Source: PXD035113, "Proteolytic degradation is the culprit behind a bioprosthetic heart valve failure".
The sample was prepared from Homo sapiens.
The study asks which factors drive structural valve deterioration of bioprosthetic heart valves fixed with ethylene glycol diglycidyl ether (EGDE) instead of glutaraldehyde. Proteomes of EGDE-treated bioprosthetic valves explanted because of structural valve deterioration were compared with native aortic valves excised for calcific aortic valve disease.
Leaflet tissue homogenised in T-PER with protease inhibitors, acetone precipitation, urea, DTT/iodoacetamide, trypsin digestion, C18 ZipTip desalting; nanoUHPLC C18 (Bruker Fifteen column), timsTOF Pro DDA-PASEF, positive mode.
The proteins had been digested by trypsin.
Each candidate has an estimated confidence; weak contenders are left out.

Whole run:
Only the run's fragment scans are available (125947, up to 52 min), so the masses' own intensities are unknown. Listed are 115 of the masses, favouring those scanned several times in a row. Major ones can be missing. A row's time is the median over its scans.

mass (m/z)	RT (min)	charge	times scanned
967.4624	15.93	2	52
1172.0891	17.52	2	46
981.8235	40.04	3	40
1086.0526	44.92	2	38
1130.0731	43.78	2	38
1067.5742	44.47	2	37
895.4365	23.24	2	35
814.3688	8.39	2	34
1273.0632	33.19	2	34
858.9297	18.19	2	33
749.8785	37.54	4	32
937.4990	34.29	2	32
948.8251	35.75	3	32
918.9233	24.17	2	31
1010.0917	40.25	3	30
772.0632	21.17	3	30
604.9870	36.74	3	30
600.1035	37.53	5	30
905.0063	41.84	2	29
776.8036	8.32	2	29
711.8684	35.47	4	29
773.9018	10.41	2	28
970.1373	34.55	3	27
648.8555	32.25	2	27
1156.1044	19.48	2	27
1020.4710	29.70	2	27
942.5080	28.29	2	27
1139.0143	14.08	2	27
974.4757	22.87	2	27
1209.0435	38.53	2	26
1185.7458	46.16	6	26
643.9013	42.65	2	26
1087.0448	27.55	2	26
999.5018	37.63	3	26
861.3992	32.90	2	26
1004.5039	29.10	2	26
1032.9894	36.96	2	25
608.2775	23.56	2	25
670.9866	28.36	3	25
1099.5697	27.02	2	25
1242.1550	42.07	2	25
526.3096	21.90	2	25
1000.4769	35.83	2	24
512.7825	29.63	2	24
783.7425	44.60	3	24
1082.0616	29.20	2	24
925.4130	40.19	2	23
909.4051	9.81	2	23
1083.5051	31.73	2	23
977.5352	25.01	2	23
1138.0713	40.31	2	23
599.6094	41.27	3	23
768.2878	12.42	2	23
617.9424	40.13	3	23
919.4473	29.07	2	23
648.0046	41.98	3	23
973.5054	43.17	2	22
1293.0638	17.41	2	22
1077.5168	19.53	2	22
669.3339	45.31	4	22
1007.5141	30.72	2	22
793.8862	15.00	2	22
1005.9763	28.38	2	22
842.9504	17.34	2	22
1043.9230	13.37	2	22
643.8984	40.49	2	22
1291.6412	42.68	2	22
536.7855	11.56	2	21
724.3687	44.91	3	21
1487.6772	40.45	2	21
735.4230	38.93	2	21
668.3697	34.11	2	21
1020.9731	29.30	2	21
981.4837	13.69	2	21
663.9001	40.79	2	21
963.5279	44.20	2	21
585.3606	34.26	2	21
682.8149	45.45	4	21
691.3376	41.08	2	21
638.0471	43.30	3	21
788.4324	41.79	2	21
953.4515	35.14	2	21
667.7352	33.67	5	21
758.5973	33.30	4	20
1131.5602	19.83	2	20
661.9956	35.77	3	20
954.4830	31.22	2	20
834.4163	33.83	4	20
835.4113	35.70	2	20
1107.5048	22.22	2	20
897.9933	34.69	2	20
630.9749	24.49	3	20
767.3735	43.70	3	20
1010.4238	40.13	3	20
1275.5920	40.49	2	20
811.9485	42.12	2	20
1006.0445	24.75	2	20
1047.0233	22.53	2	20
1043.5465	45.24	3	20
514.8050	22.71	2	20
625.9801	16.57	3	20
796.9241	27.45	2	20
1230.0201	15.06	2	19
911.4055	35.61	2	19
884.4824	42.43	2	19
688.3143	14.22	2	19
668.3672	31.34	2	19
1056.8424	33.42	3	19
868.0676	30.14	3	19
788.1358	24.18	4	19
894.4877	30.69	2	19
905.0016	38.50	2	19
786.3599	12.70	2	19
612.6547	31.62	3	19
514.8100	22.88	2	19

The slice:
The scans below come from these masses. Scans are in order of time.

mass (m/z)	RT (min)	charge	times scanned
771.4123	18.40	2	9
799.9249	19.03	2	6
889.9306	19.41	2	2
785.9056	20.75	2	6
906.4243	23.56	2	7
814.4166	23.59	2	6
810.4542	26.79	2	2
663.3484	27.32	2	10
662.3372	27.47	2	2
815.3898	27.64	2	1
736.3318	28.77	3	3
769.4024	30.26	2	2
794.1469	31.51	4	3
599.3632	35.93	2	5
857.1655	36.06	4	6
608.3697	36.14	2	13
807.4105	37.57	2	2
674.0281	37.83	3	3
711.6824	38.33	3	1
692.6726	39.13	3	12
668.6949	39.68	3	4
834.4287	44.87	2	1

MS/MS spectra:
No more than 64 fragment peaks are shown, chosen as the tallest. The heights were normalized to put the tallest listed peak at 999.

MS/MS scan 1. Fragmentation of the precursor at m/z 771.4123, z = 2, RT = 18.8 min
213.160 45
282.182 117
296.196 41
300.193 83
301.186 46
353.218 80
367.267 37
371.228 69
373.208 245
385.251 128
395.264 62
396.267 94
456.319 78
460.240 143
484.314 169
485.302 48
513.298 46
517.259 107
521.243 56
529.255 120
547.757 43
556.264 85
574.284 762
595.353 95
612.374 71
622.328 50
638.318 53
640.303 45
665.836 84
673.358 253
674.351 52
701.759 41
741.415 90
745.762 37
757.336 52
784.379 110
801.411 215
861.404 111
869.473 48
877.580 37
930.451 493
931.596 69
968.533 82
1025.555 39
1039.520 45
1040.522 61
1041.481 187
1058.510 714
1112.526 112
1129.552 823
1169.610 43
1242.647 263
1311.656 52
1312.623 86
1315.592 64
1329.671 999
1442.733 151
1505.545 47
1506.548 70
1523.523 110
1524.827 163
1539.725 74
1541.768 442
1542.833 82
Labelled peaks:
b2 213.160
b3-H2O 282.182
b3 300.193
y3 373.208
b4-H2O 395.264
a5 456.319
y4 460.240
b5 484.314
y5 517.259
y10-NH3(2+) 521.243
y6-H2O 556.264
y6 574.284
b6-NH3 595.353
b6 612.374
y7 673.358
b7 741.415
y8-NH3 784.379
y8 801.411
b8 869.473
y9 930.451
b9 968.533
b10 1025.555
y10-NH3 1041.481
y10 1058.510
y11-NH3 1112.526
y11 1129.552
b12 1169.610
y12 1242.647
y13-H2O 1311.656
y13-NH3 1312.623
y13 1329.671
y14 1442.733
Candidate: VLSLAQEQVGGSPEK
Certainty: 99%

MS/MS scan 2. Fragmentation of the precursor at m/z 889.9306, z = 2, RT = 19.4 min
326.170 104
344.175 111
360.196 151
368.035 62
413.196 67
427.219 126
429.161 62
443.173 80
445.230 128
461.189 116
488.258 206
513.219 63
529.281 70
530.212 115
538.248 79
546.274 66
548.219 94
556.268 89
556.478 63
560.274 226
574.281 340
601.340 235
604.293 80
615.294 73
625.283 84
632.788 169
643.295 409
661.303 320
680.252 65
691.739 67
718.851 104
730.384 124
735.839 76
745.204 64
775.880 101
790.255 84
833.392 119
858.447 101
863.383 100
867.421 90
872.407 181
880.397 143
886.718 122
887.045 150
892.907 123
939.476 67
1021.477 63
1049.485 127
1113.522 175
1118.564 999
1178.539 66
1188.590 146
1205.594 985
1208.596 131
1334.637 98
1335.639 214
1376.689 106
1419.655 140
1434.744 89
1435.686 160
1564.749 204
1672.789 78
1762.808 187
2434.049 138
Labelled peaks:
b3-H2O 326.170
b3 344.175
y3 360.196
b4-H2O 427.219
b4 445.230
int TETE 461.189
y4 488.258
b5-H2O 556.268
b5 574.281
y5 601.340
b6-H2O 643.295
b6 661.303
y6 730.384
y14(2+) 833.392
y7 858.447
b9 1049.485
y9 1118.564
b10 1178.539
y10 1205.594
y11 1334.637
b12 1419.655
y12 1435.686
y13 1564.749
Candidate: ITETESPYQELQGQR
Certainty: 99%

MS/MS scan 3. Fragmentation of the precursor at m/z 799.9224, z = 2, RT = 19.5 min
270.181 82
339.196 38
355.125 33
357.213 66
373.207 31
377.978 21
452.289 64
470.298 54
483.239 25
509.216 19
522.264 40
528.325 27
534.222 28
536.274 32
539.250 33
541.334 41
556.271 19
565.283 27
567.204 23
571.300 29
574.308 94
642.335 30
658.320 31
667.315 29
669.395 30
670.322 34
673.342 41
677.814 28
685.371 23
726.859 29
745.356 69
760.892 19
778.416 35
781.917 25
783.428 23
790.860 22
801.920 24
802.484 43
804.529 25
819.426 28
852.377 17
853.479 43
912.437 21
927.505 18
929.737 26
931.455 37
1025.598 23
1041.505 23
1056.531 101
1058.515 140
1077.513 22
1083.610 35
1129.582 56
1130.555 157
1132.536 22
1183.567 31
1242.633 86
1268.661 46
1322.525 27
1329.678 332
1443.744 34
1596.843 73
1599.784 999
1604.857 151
Against scan 1, the neutral mass is about 57.02 Da heavier. Shared peaks include that scan's y3, y7, y10, y12 and y13. Moved by the same mass: that scan's b2 to 270.181, b3 to 357.213, b5 to 541.334, b6 to 669.395.
Labelled peaks:
b2 270.181
b3 357.213
y3 373.207
b4-H2O 452.289
b4 470.298
b5 541.334
y6-H2O 556.271
y11(2+) 565.283
b6 669.395
y7 673.342
y9-H2O 912.437
y10 1058.515
y12 1242.633
y13 1329.678
Candidate: [+57.0215]-VLSLAQEQVGGSPEK
Certainty: 70%

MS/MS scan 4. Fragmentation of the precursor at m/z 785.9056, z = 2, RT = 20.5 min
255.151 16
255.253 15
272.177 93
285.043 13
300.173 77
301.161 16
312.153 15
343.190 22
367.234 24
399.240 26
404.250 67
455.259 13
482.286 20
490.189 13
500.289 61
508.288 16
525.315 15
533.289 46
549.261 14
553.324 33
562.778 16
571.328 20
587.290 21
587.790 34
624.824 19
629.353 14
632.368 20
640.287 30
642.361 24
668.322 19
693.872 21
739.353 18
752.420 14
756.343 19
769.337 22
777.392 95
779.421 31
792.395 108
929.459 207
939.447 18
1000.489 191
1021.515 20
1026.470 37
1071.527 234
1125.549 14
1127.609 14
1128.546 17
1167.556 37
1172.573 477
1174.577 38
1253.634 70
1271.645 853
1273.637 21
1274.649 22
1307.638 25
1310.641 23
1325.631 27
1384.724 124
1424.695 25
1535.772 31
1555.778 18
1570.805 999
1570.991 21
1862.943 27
Labelled peaks:
a2 272.177
b2 300.173
b3 399.240
y4 404.250
b4 500.289
y5 533.289
b5 571.328
y6 632.368
b6 642.361
p-NH3(2+) 777.392
b7 779.421
y7 792.395
y8 929.459
b8 939.447
y9 1000.489
y10 1071.527
b10 1167.556
y11 1172.573
y12-H2O 1253.634
y12 1271.645
b12-H2O 1307.638
b12 1325.631
y13 1384.724
b13 1424.695
p 1570.805
Candidate: WIVTAAHC[+57.0215]VETGVK
Certainty: 99%

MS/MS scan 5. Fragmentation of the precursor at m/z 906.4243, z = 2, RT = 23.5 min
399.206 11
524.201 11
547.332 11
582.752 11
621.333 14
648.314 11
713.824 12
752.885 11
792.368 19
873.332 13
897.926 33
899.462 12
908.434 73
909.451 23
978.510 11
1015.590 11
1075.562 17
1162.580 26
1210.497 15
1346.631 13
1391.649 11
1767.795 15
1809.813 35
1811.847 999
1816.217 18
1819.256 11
Labelled peaks:
y14(2+) 792.368
p-NH3(2+) 897.926
y10 1015.590
b10 1210.497
p 1811.847
Candidate: DIC[+57.0215]EEQVNSLPGSITK, carrying a sodium ion in place of a proton (+21.982 Da) at an undetermined site
Certainty: 40%

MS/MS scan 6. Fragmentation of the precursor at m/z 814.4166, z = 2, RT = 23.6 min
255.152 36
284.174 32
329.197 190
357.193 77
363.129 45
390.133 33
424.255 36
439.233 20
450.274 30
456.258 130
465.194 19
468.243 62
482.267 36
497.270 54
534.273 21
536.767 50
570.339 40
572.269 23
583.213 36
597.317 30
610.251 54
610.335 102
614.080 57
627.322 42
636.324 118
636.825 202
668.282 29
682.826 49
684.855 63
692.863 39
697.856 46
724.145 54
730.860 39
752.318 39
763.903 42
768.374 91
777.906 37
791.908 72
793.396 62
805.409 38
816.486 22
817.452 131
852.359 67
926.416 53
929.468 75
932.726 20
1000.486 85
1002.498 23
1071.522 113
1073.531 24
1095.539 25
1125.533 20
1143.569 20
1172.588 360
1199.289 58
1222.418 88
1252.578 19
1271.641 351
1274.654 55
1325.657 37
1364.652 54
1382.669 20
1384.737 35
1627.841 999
Relative to scan 4, the neutral mass is about 57.02 Da heavier. Recurring here: that scan's y8, y9, y10, y11, y12 and y13. Moved by the same mass: that scan's b2 to 357.193, b3 to 456.258, b12 to 1382.669.
Labelled peaks:
a2 329.197
b2 357.193
b3 456.258
b5-H2O 610.335
y12-H2O(2+) 627.322
y12(2+) 636.324
b12-H2O(2+) 682.826
y13(2+) 692.863
p-H2O(2+) 805.409
y8 929.468
y9 1000.486
y10 1071.522
b9 1095.539
y11 1172.588
y12 1271.641
b11 1325.657
b12-H2O 1364.652
b12 1382.669
y13 1384.737
Candidate: [+57.0215]-WIVTAAHC[+57.0215]VETGVK
Certainty: 85%

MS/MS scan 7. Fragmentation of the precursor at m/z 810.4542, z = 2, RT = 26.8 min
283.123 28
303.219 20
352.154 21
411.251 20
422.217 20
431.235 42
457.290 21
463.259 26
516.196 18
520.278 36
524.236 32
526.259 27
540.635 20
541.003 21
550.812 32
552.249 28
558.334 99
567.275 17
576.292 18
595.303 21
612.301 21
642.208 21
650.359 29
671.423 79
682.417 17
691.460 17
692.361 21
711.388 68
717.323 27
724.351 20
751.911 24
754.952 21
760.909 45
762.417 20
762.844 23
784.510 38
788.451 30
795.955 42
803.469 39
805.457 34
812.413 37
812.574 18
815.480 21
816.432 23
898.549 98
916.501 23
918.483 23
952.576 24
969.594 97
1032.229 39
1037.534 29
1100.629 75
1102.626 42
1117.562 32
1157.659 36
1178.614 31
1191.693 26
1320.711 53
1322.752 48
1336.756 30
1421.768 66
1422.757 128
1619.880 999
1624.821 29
Labelled peaks:
y2 303.219
y4 457.290
b4 463.259
b5 520.278
y10(2+) 550.812
y5 558.334
y6 671.423
y13(2+) 711.388
y14-H2O(2+) 751.911
y14(2+) 760.909
y7 784.510
y8 898.549
y9-NH3 952.576
y9 969.594
y10 1100.629
y11 1157.659
y12 1320.711
y13 1421.768
Candidate: VVTYGMANLLTGPKR
Certainty: 99%

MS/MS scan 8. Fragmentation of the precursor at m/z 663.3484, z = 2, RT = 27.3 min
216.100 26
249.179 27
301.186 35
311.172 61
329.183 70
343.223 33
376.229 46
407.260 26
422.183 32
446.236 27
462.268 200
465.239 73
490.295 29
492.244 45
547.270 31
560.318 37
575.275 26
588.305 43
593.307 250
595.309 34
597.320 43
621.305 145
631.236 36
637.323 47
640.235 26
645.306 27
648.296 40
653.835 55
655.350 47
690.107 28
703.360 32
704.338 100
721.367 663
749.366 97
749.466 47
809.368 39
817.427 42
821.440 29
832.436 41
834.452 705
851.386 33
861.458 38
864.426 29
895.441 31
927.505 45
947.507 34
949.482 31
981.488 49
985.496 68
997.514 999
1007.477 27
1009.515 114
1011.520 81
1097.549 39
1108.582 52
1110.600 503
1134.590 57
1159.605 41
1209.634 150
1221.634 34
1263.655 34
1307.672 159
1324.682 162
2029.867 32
Labelled peaks:
b2 216.100
a3 301.186
b3-H2O 311.172
b3 329.183
y4 462.268
b4 492.244
b5-NH3 588.305
y5 593.307
y10-H2O(2+) 597.320
y6-H2O 703.360
y6-NH3 704.338
y6 721.367
y7-NH3 817.427
y7 834.452
b7 864.426
y8 997.514
y9 1110.600
Candidate: NTLYLQMSSLR
Certainty: 99%

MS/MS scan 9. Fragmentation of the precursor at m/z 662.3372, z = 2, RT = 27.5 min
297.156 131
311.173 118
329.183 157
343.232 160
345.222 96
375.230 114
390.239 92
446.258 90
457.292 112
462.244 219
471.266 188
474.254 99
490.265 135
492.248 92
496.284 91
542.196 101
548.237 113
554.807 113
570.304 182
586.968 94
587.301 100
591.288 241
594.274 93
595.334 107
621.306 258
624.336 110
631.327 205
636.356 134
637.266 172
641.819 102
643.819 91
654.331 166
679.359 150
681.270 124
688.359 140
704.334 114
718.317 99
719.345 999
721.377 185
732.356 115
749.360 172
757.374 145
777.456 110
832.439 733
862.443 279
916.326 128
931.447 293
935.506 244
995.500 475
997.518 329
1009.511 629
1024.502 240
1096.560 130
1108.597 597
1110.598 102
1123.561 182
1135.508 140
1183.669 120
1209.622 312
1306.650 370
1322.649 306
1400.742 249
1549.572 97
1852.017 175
Relative to scan 8, the neutral mass is about 2.02 Da lighter. The peaks in common include scan 8's b3 and b4. Moved by the same mass: scan 8's y5 to 591.288, y6 to 719.345, y7 to 832.439, y8 to 995.500, y9 to 1108.597.
Labelled peaks:
b3-H2O 311.173
b3 329.183
y3 375.230
int LYL 390.239
b4 492.248
y5 591.288
y6 719.345
y7 832.439
b8-H2O 931.447
y8 995.500
y9 1108.597
y10 1209.622
Candidate: NTLYLQM[+15.9949]S[-18.0106]SLR
Certainty: 70%
Other candidates: NTLYLQM[+15.9949]SS[-18.0106]LR [15%]
Too few site-determining ions to place the modification firmly.

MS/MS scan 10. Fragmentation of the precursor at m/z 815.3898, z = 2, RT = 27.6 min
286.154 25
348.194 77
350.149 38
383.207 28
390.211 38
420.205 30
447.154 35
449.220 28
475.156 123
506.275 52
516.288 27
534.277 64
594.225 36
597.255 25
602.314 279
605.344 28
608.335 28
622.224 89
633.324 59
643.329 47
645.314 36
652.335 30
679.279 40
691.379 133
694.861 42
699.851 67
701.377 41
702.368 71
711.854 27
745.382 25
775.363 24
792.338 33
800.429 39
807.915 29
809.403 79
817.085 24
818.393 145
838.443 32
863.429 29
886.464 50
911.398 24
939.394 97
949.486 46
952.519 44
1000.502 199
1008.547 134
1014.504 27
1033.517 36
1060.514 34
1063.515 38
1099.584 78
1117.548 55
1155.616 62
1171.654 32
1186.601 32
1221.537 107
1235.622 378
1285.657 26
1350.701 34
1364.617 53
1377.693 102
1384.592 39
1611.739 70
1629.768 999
Labelled peaks:
a4 447.154
b4 475.156
a5 594.225
b5 622.224
y6 691.379
b7 792.338
y7 838.443
a8 911.398
b8 939.394
y9 1008.547
y10 1155.616
b11 1221.537
b12 1384.592
p 1629.768
Candidate: C[+39.9949]HGHFGLFPANYVK
Certainty: 35%

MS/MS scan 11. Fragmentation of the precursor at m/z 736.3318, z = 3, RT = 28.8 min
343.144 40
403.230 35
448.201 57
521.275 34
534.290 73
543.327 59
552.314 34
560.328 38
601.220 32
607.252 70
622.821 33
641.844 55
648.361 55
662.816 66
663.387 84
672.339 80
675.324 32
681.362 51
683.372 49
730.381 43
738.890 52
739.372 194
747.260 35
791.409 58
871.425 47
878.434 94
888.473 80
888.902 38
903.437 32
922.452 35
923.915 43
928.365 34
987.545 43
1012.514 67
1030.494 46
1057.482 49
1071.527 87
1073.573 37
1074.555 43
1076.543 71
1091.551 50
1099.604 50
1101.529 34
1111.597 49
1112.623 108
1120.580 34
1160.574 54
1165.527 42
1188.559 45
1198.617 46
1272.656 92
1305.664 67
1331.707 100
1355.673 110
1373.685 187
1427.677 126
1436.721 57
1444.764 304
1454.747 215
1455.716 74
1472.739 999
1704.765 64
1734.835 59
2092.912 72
Labelled peaks: none made
Candidate: no peptide assigned

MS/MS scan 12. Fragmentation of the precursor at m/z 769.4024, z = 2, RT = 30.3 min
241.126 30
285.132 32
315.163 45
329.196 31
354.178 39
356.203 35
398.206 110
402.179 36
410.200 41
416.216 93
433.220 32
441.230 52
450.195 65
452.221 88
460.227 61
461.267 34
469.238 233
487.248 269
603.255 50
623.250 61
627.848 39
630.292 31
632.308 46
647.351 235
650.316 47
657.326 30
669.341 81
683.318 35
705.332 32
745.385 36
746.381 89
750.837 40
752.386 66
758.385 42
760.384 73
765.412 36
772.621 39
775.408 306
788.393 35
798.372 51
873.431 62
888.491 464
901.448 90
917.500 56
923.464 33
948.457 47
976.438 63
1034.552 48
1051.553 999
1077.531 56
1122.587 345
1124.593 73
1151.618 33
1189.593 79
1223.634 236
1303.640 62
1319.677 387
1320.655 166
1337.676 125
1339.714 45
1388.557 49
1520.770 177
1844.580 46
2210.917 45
Labelled peaks:
b3 315.163
b4-H2O 398.206
b4 416.216
int NTAY 450.195
b5-H2O 469.238
b5 487.248
b6-H2O 632.308
b6 650.316
y13(2+) 669.341
p-H2O(2+) 760.384
y9 888.491
y10 1051.553
y11 1122.587
y12 1223.634
y13-H2O 1319.677
y13-NH3 1320.655
y13 1337.676
Candidate: TVNTAYGSNGVSVLR
Certainty: 90%

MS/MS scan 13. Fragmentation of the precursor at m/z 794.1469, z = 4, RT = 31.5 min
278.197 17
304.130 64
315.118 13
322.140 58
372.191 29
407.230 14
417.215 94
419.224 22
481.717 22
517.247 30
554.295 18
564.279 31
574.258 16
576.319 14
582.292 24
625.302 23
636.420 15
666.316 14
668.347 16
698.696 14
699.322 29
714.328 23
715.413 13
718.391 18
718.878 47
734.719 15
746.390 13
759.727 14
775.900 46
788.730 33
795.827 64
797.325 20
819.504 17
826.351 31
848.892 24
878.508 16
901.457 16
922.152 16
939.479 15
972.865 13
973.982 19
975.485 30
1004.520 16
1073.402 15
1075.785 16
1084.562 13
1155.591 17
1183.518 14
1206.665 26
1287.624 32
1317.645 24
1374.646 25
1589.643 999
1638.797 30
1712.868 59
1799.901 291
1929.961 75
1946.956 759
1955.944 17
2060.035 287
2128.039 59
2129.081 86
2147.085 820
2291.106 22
Labelled peaks:
b3-H2O 304.130
b3 322.140
y12(2+) 718.391
y7 878.508
y16(2+) 973.982
y19(2+) 1155.591
y10 1206.665
b12 1374.646
y14 1712.868
y15 1799.901
y16-NH3 1929.961
y16 1946.956
y17 2060.035
y18-H2O 2129.081
y18 2147.085
Candidate: AYSDLSRAYSLFSYNTQGRDNELLVYK
Certainty: 90%

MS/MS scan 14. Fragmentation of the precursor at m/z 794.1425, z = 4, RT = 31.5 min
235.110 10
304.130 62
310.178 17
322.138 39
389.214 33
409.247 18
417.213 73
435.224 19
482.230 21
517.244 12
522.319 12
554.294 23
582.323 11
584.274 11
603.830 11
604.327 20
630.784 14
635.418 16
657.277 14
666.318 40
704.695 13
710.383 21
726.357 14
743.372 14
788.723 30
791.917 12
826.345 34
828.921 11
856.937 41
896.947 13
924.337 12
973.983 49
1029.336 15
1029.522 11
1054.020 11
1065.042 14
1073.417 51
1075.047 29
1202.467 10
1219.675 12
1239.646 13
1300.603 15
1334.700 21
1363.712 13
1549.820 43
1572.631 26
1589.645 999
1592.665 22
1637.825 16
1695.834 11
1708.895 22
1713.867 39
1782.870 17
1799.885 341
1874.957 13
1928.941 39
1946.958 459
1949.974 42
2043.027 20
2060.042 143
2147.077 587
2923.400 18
The same precursor as scan 13 and at about the same time. Recurring here: scan 13's b3, y15, y16, y16(2+), y17 and y18.
Labelled peaks:
b2 235.110
b3-H2O 304.130
y2 310.178
b3 322.138
y3 409.247
int AYSL 435.224
y4 522.319
y10(2+) 603.830
y5 635.418
y14(2+) 856.937
y16(2+) 973.983
y18-H2O(2+) 1065.042
y11 1334.700
y13 1549.820
y14-NH3 1695.834
y15-NH3 1782.870
y15 1799.885
y16-H2O 1928.941
y16 1946.958
y17-NH3 2043.027
y17 2060.042
y18 2147.077
Candidate: AYSDLSRAYSLFSYNTQGRDNELLVYK
Certainty: 90%
Other candidates: AYSLDSRAYSLFSYNTQGRDNELLVYK [10%]
The order of two neighbouring residues is in doubt.

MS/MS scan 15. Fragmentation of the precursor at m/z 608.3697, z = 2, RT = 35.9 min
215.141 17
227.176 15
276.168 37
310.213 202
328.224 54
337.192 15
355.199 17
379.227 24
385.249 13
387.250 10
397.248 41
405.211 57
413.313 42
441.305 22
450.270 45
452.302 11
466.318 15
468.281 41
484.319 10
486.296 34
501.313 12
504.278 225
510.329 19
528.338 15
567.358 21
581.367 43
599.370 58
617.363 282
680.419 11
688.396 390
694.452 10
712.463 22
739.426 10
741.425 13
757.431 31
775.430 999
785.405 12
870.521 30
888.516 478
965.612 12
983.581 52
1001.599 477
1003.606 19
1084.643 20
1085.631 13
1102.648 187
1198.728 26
Labelled peaks:
b2 215.141
int LL 227.176
y2 276.168
b3-H2O 310.213
b3 328.224
y3 405.211
a4 413.313
b4 441.305
y9(2+) 501.313
y4 504.278
b5-H2O 510.329
b5 528.338
b6-H2O 581.367
b6 599.370
y5 617.363
y6 688.396
b7-H2O 694.452
b7 712.463
y7-H2O 757.431
y7 775.430
y8-H2O 870.521
y8 888.516
y9-H2O 983.581
y9 1001.599
y10-H2O 1084.643
y10-NH3 1085.631
y10 1102.648
Candidate: ITLLSALVETR
Certainty: 99%

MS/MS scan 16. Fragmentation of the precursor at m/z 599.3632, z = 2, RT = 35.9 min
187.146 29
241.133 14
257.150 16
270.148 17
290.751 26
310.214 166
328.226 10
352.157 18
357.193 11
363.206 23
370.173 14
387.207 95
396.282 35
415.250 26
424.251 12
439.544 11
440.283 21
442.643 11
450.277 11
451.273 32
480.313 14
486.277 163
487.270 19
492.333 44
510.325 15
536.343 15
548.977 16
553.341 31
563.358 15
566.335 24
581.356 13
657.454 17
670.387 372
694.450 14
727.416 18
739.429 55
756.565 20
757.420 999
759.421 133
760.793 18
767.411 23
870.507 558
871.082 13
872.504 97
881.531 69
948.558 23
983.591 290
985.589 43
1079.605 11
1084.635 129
Against scan 15, this peptide measures about 18.01 Da lighter. The peaks in common include scan 15's b3. Moved by the same mass: scan 15's y6 to 670.387, y7 to 757.420, y8 to 870.507, y9 to 983.591, y10 to 1084.635.
Labelled peaks:
a2 187.146
y2-NH3 241.133
b3-H2O 310.214
b3 328.226
y3-NH3 370.173
b5-H2O 510.325
y6 670.387
b7-H2O 694.450
y7 757.420
y8 870.507
y9 983.591
y10 1084.635
Candidate: ITLLSALVET[-18.0106]R
Certainty: 65%
Other candidates: ITLLSALVE[-18.0106]TR [20%]
Too few site-determining ions to place the modification firmly.

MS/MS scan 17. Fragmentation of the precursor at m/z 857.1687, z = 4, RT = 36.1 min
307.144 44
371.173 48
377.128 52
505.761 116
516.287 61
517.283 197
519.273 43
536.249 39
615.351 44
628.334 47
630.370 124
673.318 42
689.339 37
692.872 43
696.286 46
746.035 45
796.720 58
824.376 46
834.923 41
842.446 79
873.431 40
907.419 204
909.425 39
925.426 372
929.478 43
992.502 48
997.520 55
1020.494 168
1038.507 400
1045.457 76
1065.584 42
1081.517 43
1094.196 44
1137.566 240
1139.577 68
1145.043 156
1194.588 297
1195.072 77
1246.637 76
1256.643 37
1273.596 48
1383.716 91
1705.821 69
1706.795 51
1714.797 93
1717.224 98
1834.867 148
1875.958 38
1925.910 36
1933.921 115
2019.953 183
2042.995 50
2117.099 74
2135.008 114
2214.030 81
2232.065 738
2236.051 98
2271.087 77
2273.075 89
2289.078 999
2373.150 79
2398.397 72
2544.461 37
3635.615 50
Labelled peaks:
y2 307.144
int PIC[+57.0215] 371.173
b3-H2O 377.128
y4 517.283
int PGFTIV 615.351
y5 630.370
y21(3+) 796.720
b7 824.376
y7 842.446
b8-H2O 907.419
y15-NH3(2+) 909.425
b8 925.426
y8 929.478
b9-H2O 1020.494
b9 1038.507
b10 1137.566
y20(2+) 1145.043
b11 1194.588
y11 1246.637
y12 1383.716
y14 1706.795
y15 1834.867
y16 1933.921
y18 2135.008
y19-H2O 2214.030
y19 2232.065
y20-H2O 2271.087
y20 2289.078
Candidate: FSC[+57.0215]KPGFTIVGPNSVQC[+57.0215]YHFGLSPDLPIC[+57.0215]K
Certainty: 99%

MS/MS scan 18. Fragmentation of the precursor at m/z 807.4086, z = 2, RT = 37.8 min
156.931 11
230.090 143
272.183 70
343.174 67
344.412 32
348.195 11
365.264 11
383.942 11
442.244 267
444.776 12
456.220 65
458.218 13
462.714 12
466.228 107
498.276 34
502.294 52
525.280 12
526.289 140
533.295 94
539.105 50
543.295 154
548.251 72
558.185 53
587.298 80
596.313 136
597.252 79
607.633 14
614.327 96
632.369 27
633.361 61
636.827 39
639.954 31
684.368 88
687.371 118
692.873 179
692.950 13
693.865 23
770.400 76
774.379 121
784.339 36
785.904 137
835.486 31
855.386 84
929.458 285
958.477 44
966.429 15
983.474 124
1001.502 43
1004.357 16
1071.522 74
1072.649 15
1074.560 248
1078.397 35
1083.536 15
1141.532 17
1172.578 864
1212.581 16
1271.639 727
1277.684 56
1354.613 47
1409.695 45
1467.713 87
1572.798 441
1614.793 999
Relative to scan 6, the neutral mass is about 14.02 Da lighter. Recurring here: that scan's y8, y10, y11, y12 and y13(2+). Shifted by that mass: scan 6's b2 to 343.174, b3 to 442.244.
Labelled peaks:
b1 230.090
b2 343.174
b3 442.244
y8-H2O(2+) 456.220
b4-H2O 525.280
y5 533.295
b4 543.295
b5-H2O 596.313
b5 614.327
y6 632.369
y13(2+) 692.873
y7-H2O 774.379
y8 929.458
y9-NH3 983.474
y10 1071.522
y11 1172.578
y12 1271.639
b13 1467.713
Candidate: [+43.0058]-WIVTAAHC[+57.0215]VETGVK
Certainty: 90%

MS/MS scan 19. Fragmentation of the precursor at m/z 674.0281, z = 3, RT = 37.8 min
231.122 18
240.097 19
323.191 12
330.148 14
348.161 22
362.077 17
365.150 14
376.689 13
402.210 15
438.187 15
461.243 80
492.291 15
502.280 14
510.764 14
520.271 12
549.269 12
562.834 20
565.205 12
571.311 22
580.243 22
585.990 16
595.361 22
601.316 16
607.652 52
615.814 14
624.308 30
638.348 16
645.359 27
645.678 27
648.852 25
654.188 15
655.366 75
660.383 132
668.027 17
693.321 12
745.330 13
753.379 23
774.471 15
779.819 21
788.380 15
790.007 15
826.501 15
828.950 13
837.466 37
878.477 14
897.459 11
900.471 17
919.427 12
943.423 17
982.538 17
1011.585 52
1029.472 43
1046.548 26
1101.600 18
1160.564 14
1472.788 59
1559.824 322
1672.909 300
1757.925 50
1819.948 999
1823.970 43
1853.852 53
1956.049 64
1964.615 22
Labelled peaks:
b3-H2O 330.148
b3 348.161
b4 461.243
y4 492.291
y10(2+) 562.834
b11(2+) 624.308
y12(2+) 655.366
y6 660.383
p-H2O(3+) 668.027
b6-H2O 693.321
y9 1011.585
b10-CH4SO 1046.548
y13 1472.788
y14 1559.824
y15 1672.909
y16 1819.948
Candidate: SLM[+15.9949]LSYNAITHLPAGIFR
Certainty: 99%

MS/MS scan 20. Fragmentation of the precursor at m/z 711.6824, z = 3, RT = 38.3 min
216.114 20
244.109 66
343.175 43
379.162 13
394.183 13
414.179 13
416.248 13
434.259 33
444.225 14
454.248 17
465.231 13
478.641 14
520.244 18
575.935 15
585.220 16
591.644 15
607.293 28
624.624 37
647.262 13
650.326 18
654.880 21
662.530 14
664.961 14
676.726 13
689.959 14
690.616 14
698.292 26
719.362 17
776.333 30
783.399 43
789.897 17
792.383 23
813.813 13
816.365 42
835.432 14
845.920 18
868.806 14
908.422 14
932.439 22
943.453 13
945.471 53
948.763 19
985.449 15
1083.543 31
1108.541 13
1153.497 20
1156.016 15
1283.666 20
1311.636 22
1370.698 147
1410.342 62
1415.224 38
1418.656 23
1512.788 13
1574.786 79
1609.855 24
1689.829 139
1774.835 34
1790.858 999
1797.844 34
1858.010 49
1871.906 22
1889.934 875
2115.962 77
Labelled peaks:
a2 216.114
b2 244.109
b3 343.175
int GFSS 379.162
y4-H2O 416.248
y4 434.259
b4 444.225
y6 783.399
y16(2+) 945.471
b17-NH3(2+) 985.449
y8 1083.543
y10 1283.666
y11 1370.698
y13 1574.786
y14 1689.829
y15 1790.858
y16-H2O 1871.906
y16 1889.934
Candidate: GWVTDGFSSLK[+57.0215]DYWSTVK
Certainty: 50%
Other candidates: GWVTDGFSSLKD[+57.0215]YWSTVK [25%]
Too few site-determining ions to place the modification firmly.

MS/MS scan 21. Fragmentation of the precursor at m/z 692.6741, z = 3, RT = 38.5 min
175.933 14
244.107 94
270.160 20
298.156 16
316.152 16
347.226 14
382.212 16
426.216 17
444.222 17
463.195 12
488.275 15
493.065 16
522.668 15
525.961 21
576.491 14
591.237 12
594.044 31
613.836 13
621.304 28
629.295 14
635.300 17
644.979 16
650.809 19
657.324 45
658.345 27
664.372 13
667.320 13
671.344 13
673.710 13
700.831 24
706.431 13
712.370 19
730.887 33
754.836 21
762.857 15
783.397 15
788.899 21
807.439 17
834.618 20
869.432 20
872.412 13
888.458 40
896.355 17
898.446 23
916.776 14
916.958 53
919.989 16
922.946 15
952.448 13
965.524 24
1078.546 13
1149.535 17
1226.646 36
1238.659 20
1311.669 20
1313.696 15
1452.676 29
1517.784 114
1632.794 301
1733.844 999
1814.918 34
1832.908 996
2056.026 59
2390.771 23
Labelled peaks:
b2 244.107
int VTD 316.152
y3 347.226
b4-H2O 426.216
b4 444.222
y10(2+) 613.836
y12(2+) 730.887
y6 783.397
y7 898.446
y16(2+) 916.958
y10 1226.646
y11 1313.696
y13 1517.784
y14 1632.794
y15 1733.844
y16-H2O 1814.918
y16 1832.908
Candidate: GWVTDGFSSLKDYWSTVK
Certainty: 99%

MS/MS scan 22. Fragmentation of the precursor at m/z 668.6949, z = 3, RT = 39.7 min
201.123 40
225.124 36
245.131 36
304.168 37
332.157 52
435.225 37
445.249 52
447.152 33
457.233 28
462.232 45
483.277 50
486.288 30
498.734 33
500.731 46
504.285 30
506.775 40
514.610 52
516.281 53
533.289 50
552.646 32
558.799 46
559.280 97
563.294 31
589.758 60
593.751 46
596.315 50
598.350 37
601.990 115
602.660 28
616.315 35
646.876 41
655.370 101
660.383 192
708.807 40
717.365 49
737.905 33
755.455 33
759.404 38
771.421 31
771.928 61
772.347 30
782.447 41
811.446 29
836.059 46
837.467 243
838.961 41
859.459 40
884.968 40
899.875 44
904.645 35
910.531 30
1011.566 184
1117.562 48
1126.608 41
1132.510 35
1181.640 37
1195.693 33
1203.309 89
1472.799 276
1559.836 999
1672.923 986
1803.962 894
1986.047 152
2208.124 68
Against scan 19, this peptide measures about 16.00 Da lighter. Shared peaks include scan 19's y6, y9, y12(2+), y13, y14 and y15. Moved by the same mass, divided by the ion's charge: scan 19's b4 to 445.249, b11(2+) to 616.315, y16 to 1803.962.
Labelled peaks:
b2 201.123
int LM 245.131
a3 304.168
b4 445.249
int YNAI 462.232
y11(2+) 598.350
y16(3+) 601.990
b11(2+) 616.315
y12(2+) 655.370
y6 660.383
y14-H2O(2+) 771.421
y8 910.531
y9 1011.566
y11 1195.693
y13 1472.799
y14 1559.836
y15 1672.923
y16 1803.962
Candidate: SLMLSYNAITHLPAGIFR
Certainty: 99%

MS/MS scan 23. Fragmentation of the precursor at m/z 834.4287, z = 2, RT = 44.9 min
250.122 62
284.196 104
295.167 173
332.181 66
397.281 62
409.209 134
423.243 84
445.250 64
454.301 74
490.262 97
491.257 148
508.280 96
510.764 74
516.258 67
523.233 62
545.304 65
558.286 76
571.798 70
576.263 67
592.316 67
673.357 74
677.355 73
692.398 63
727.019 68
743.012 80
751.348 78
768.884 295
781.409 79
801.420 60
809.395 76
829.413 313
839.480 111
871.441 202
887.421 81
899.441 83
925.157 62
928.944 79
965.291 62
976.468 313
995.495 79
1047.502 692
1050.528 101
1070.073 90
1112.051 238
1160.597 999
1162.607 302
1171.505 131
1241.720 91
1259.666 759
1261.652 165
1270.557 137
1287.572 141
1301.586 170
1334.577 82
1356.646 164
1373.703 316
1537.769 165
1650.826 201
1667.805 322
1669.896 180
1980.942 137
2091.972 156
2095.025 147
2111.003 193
Labelled peaks:
int ALV 284.196
y2 295.167
y3 409.209
y4-NH3 491.257
y4 508.280
b10-H2O(2+) 571.798
y6 692.398
b13(2+) 768.884
b7 829.413
y7 839.480
b8 976.468
b9 1047.502
b10 1160.597
b11 1259.666
b12 1373.703
Candidate: ELDRDTVFALVNYI
Certainty: 90%

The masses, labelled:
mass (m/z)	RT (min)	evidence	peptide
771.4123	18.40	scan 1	VLSLAQEQVGGSPEK
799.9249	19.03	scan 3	[+57.0215]-VLSLAQEQVGGSPEK (uncertain)
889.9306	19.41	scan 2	ITETESPYQELQGQR
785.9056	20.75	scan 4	WIVTAAHC[+57.0215]VETGVK
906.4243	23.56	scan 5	DIC[+57.0215]EEQVNSLPGSITK with a sodium ion in place of a proton (+21.982 Da) (unlocalised) (only a guess)
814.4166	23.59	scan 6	[+57.0215]-WIVTAAHC[+57.0215]VETGVK
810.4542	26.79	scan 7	VVTYGMANLLTGPKR
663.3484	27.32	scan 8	NTLYLQMSSLR
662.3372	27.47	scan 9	NTLYLQM[+15.9949]S[-18.0106]SLR (site uncertain)
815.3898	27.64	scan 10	C[+39.9949]HGHFGLFPANYVK (only a guess)
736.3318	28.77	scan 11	unknown
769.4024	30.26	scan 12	TVNTAYGSNGVSVLR
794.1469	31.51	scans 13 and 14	AYSDLSRAYSLFSYNTQGRDNELLVYK
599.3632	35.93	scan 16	ITLLSALVET[-18.0106]R (site uncertain)
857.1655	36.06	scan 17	FSC[+57.0215]KPGFTIVGPNSVQC[+57.0215]YHFGLSPDLPIC[+57.0215]K
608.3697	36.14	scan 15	ITLLSALVETR
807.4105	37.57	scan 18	[+43.0058]-WIVTAAHC[+57.0215]VETGVK
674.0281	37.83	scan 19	SLM[+15.9949]LSYNAITHLPAGIFR
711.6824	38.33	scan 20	GWVTDGFSSLK[+57.0215]DYWSTVK (only a guess)
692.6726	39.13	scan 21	GWVTDGFSSLKDYWSTVK
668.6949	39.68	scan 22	SLMLSYNAITHLPAGIFR
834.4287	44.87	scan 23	ELDRDTVFALVNYI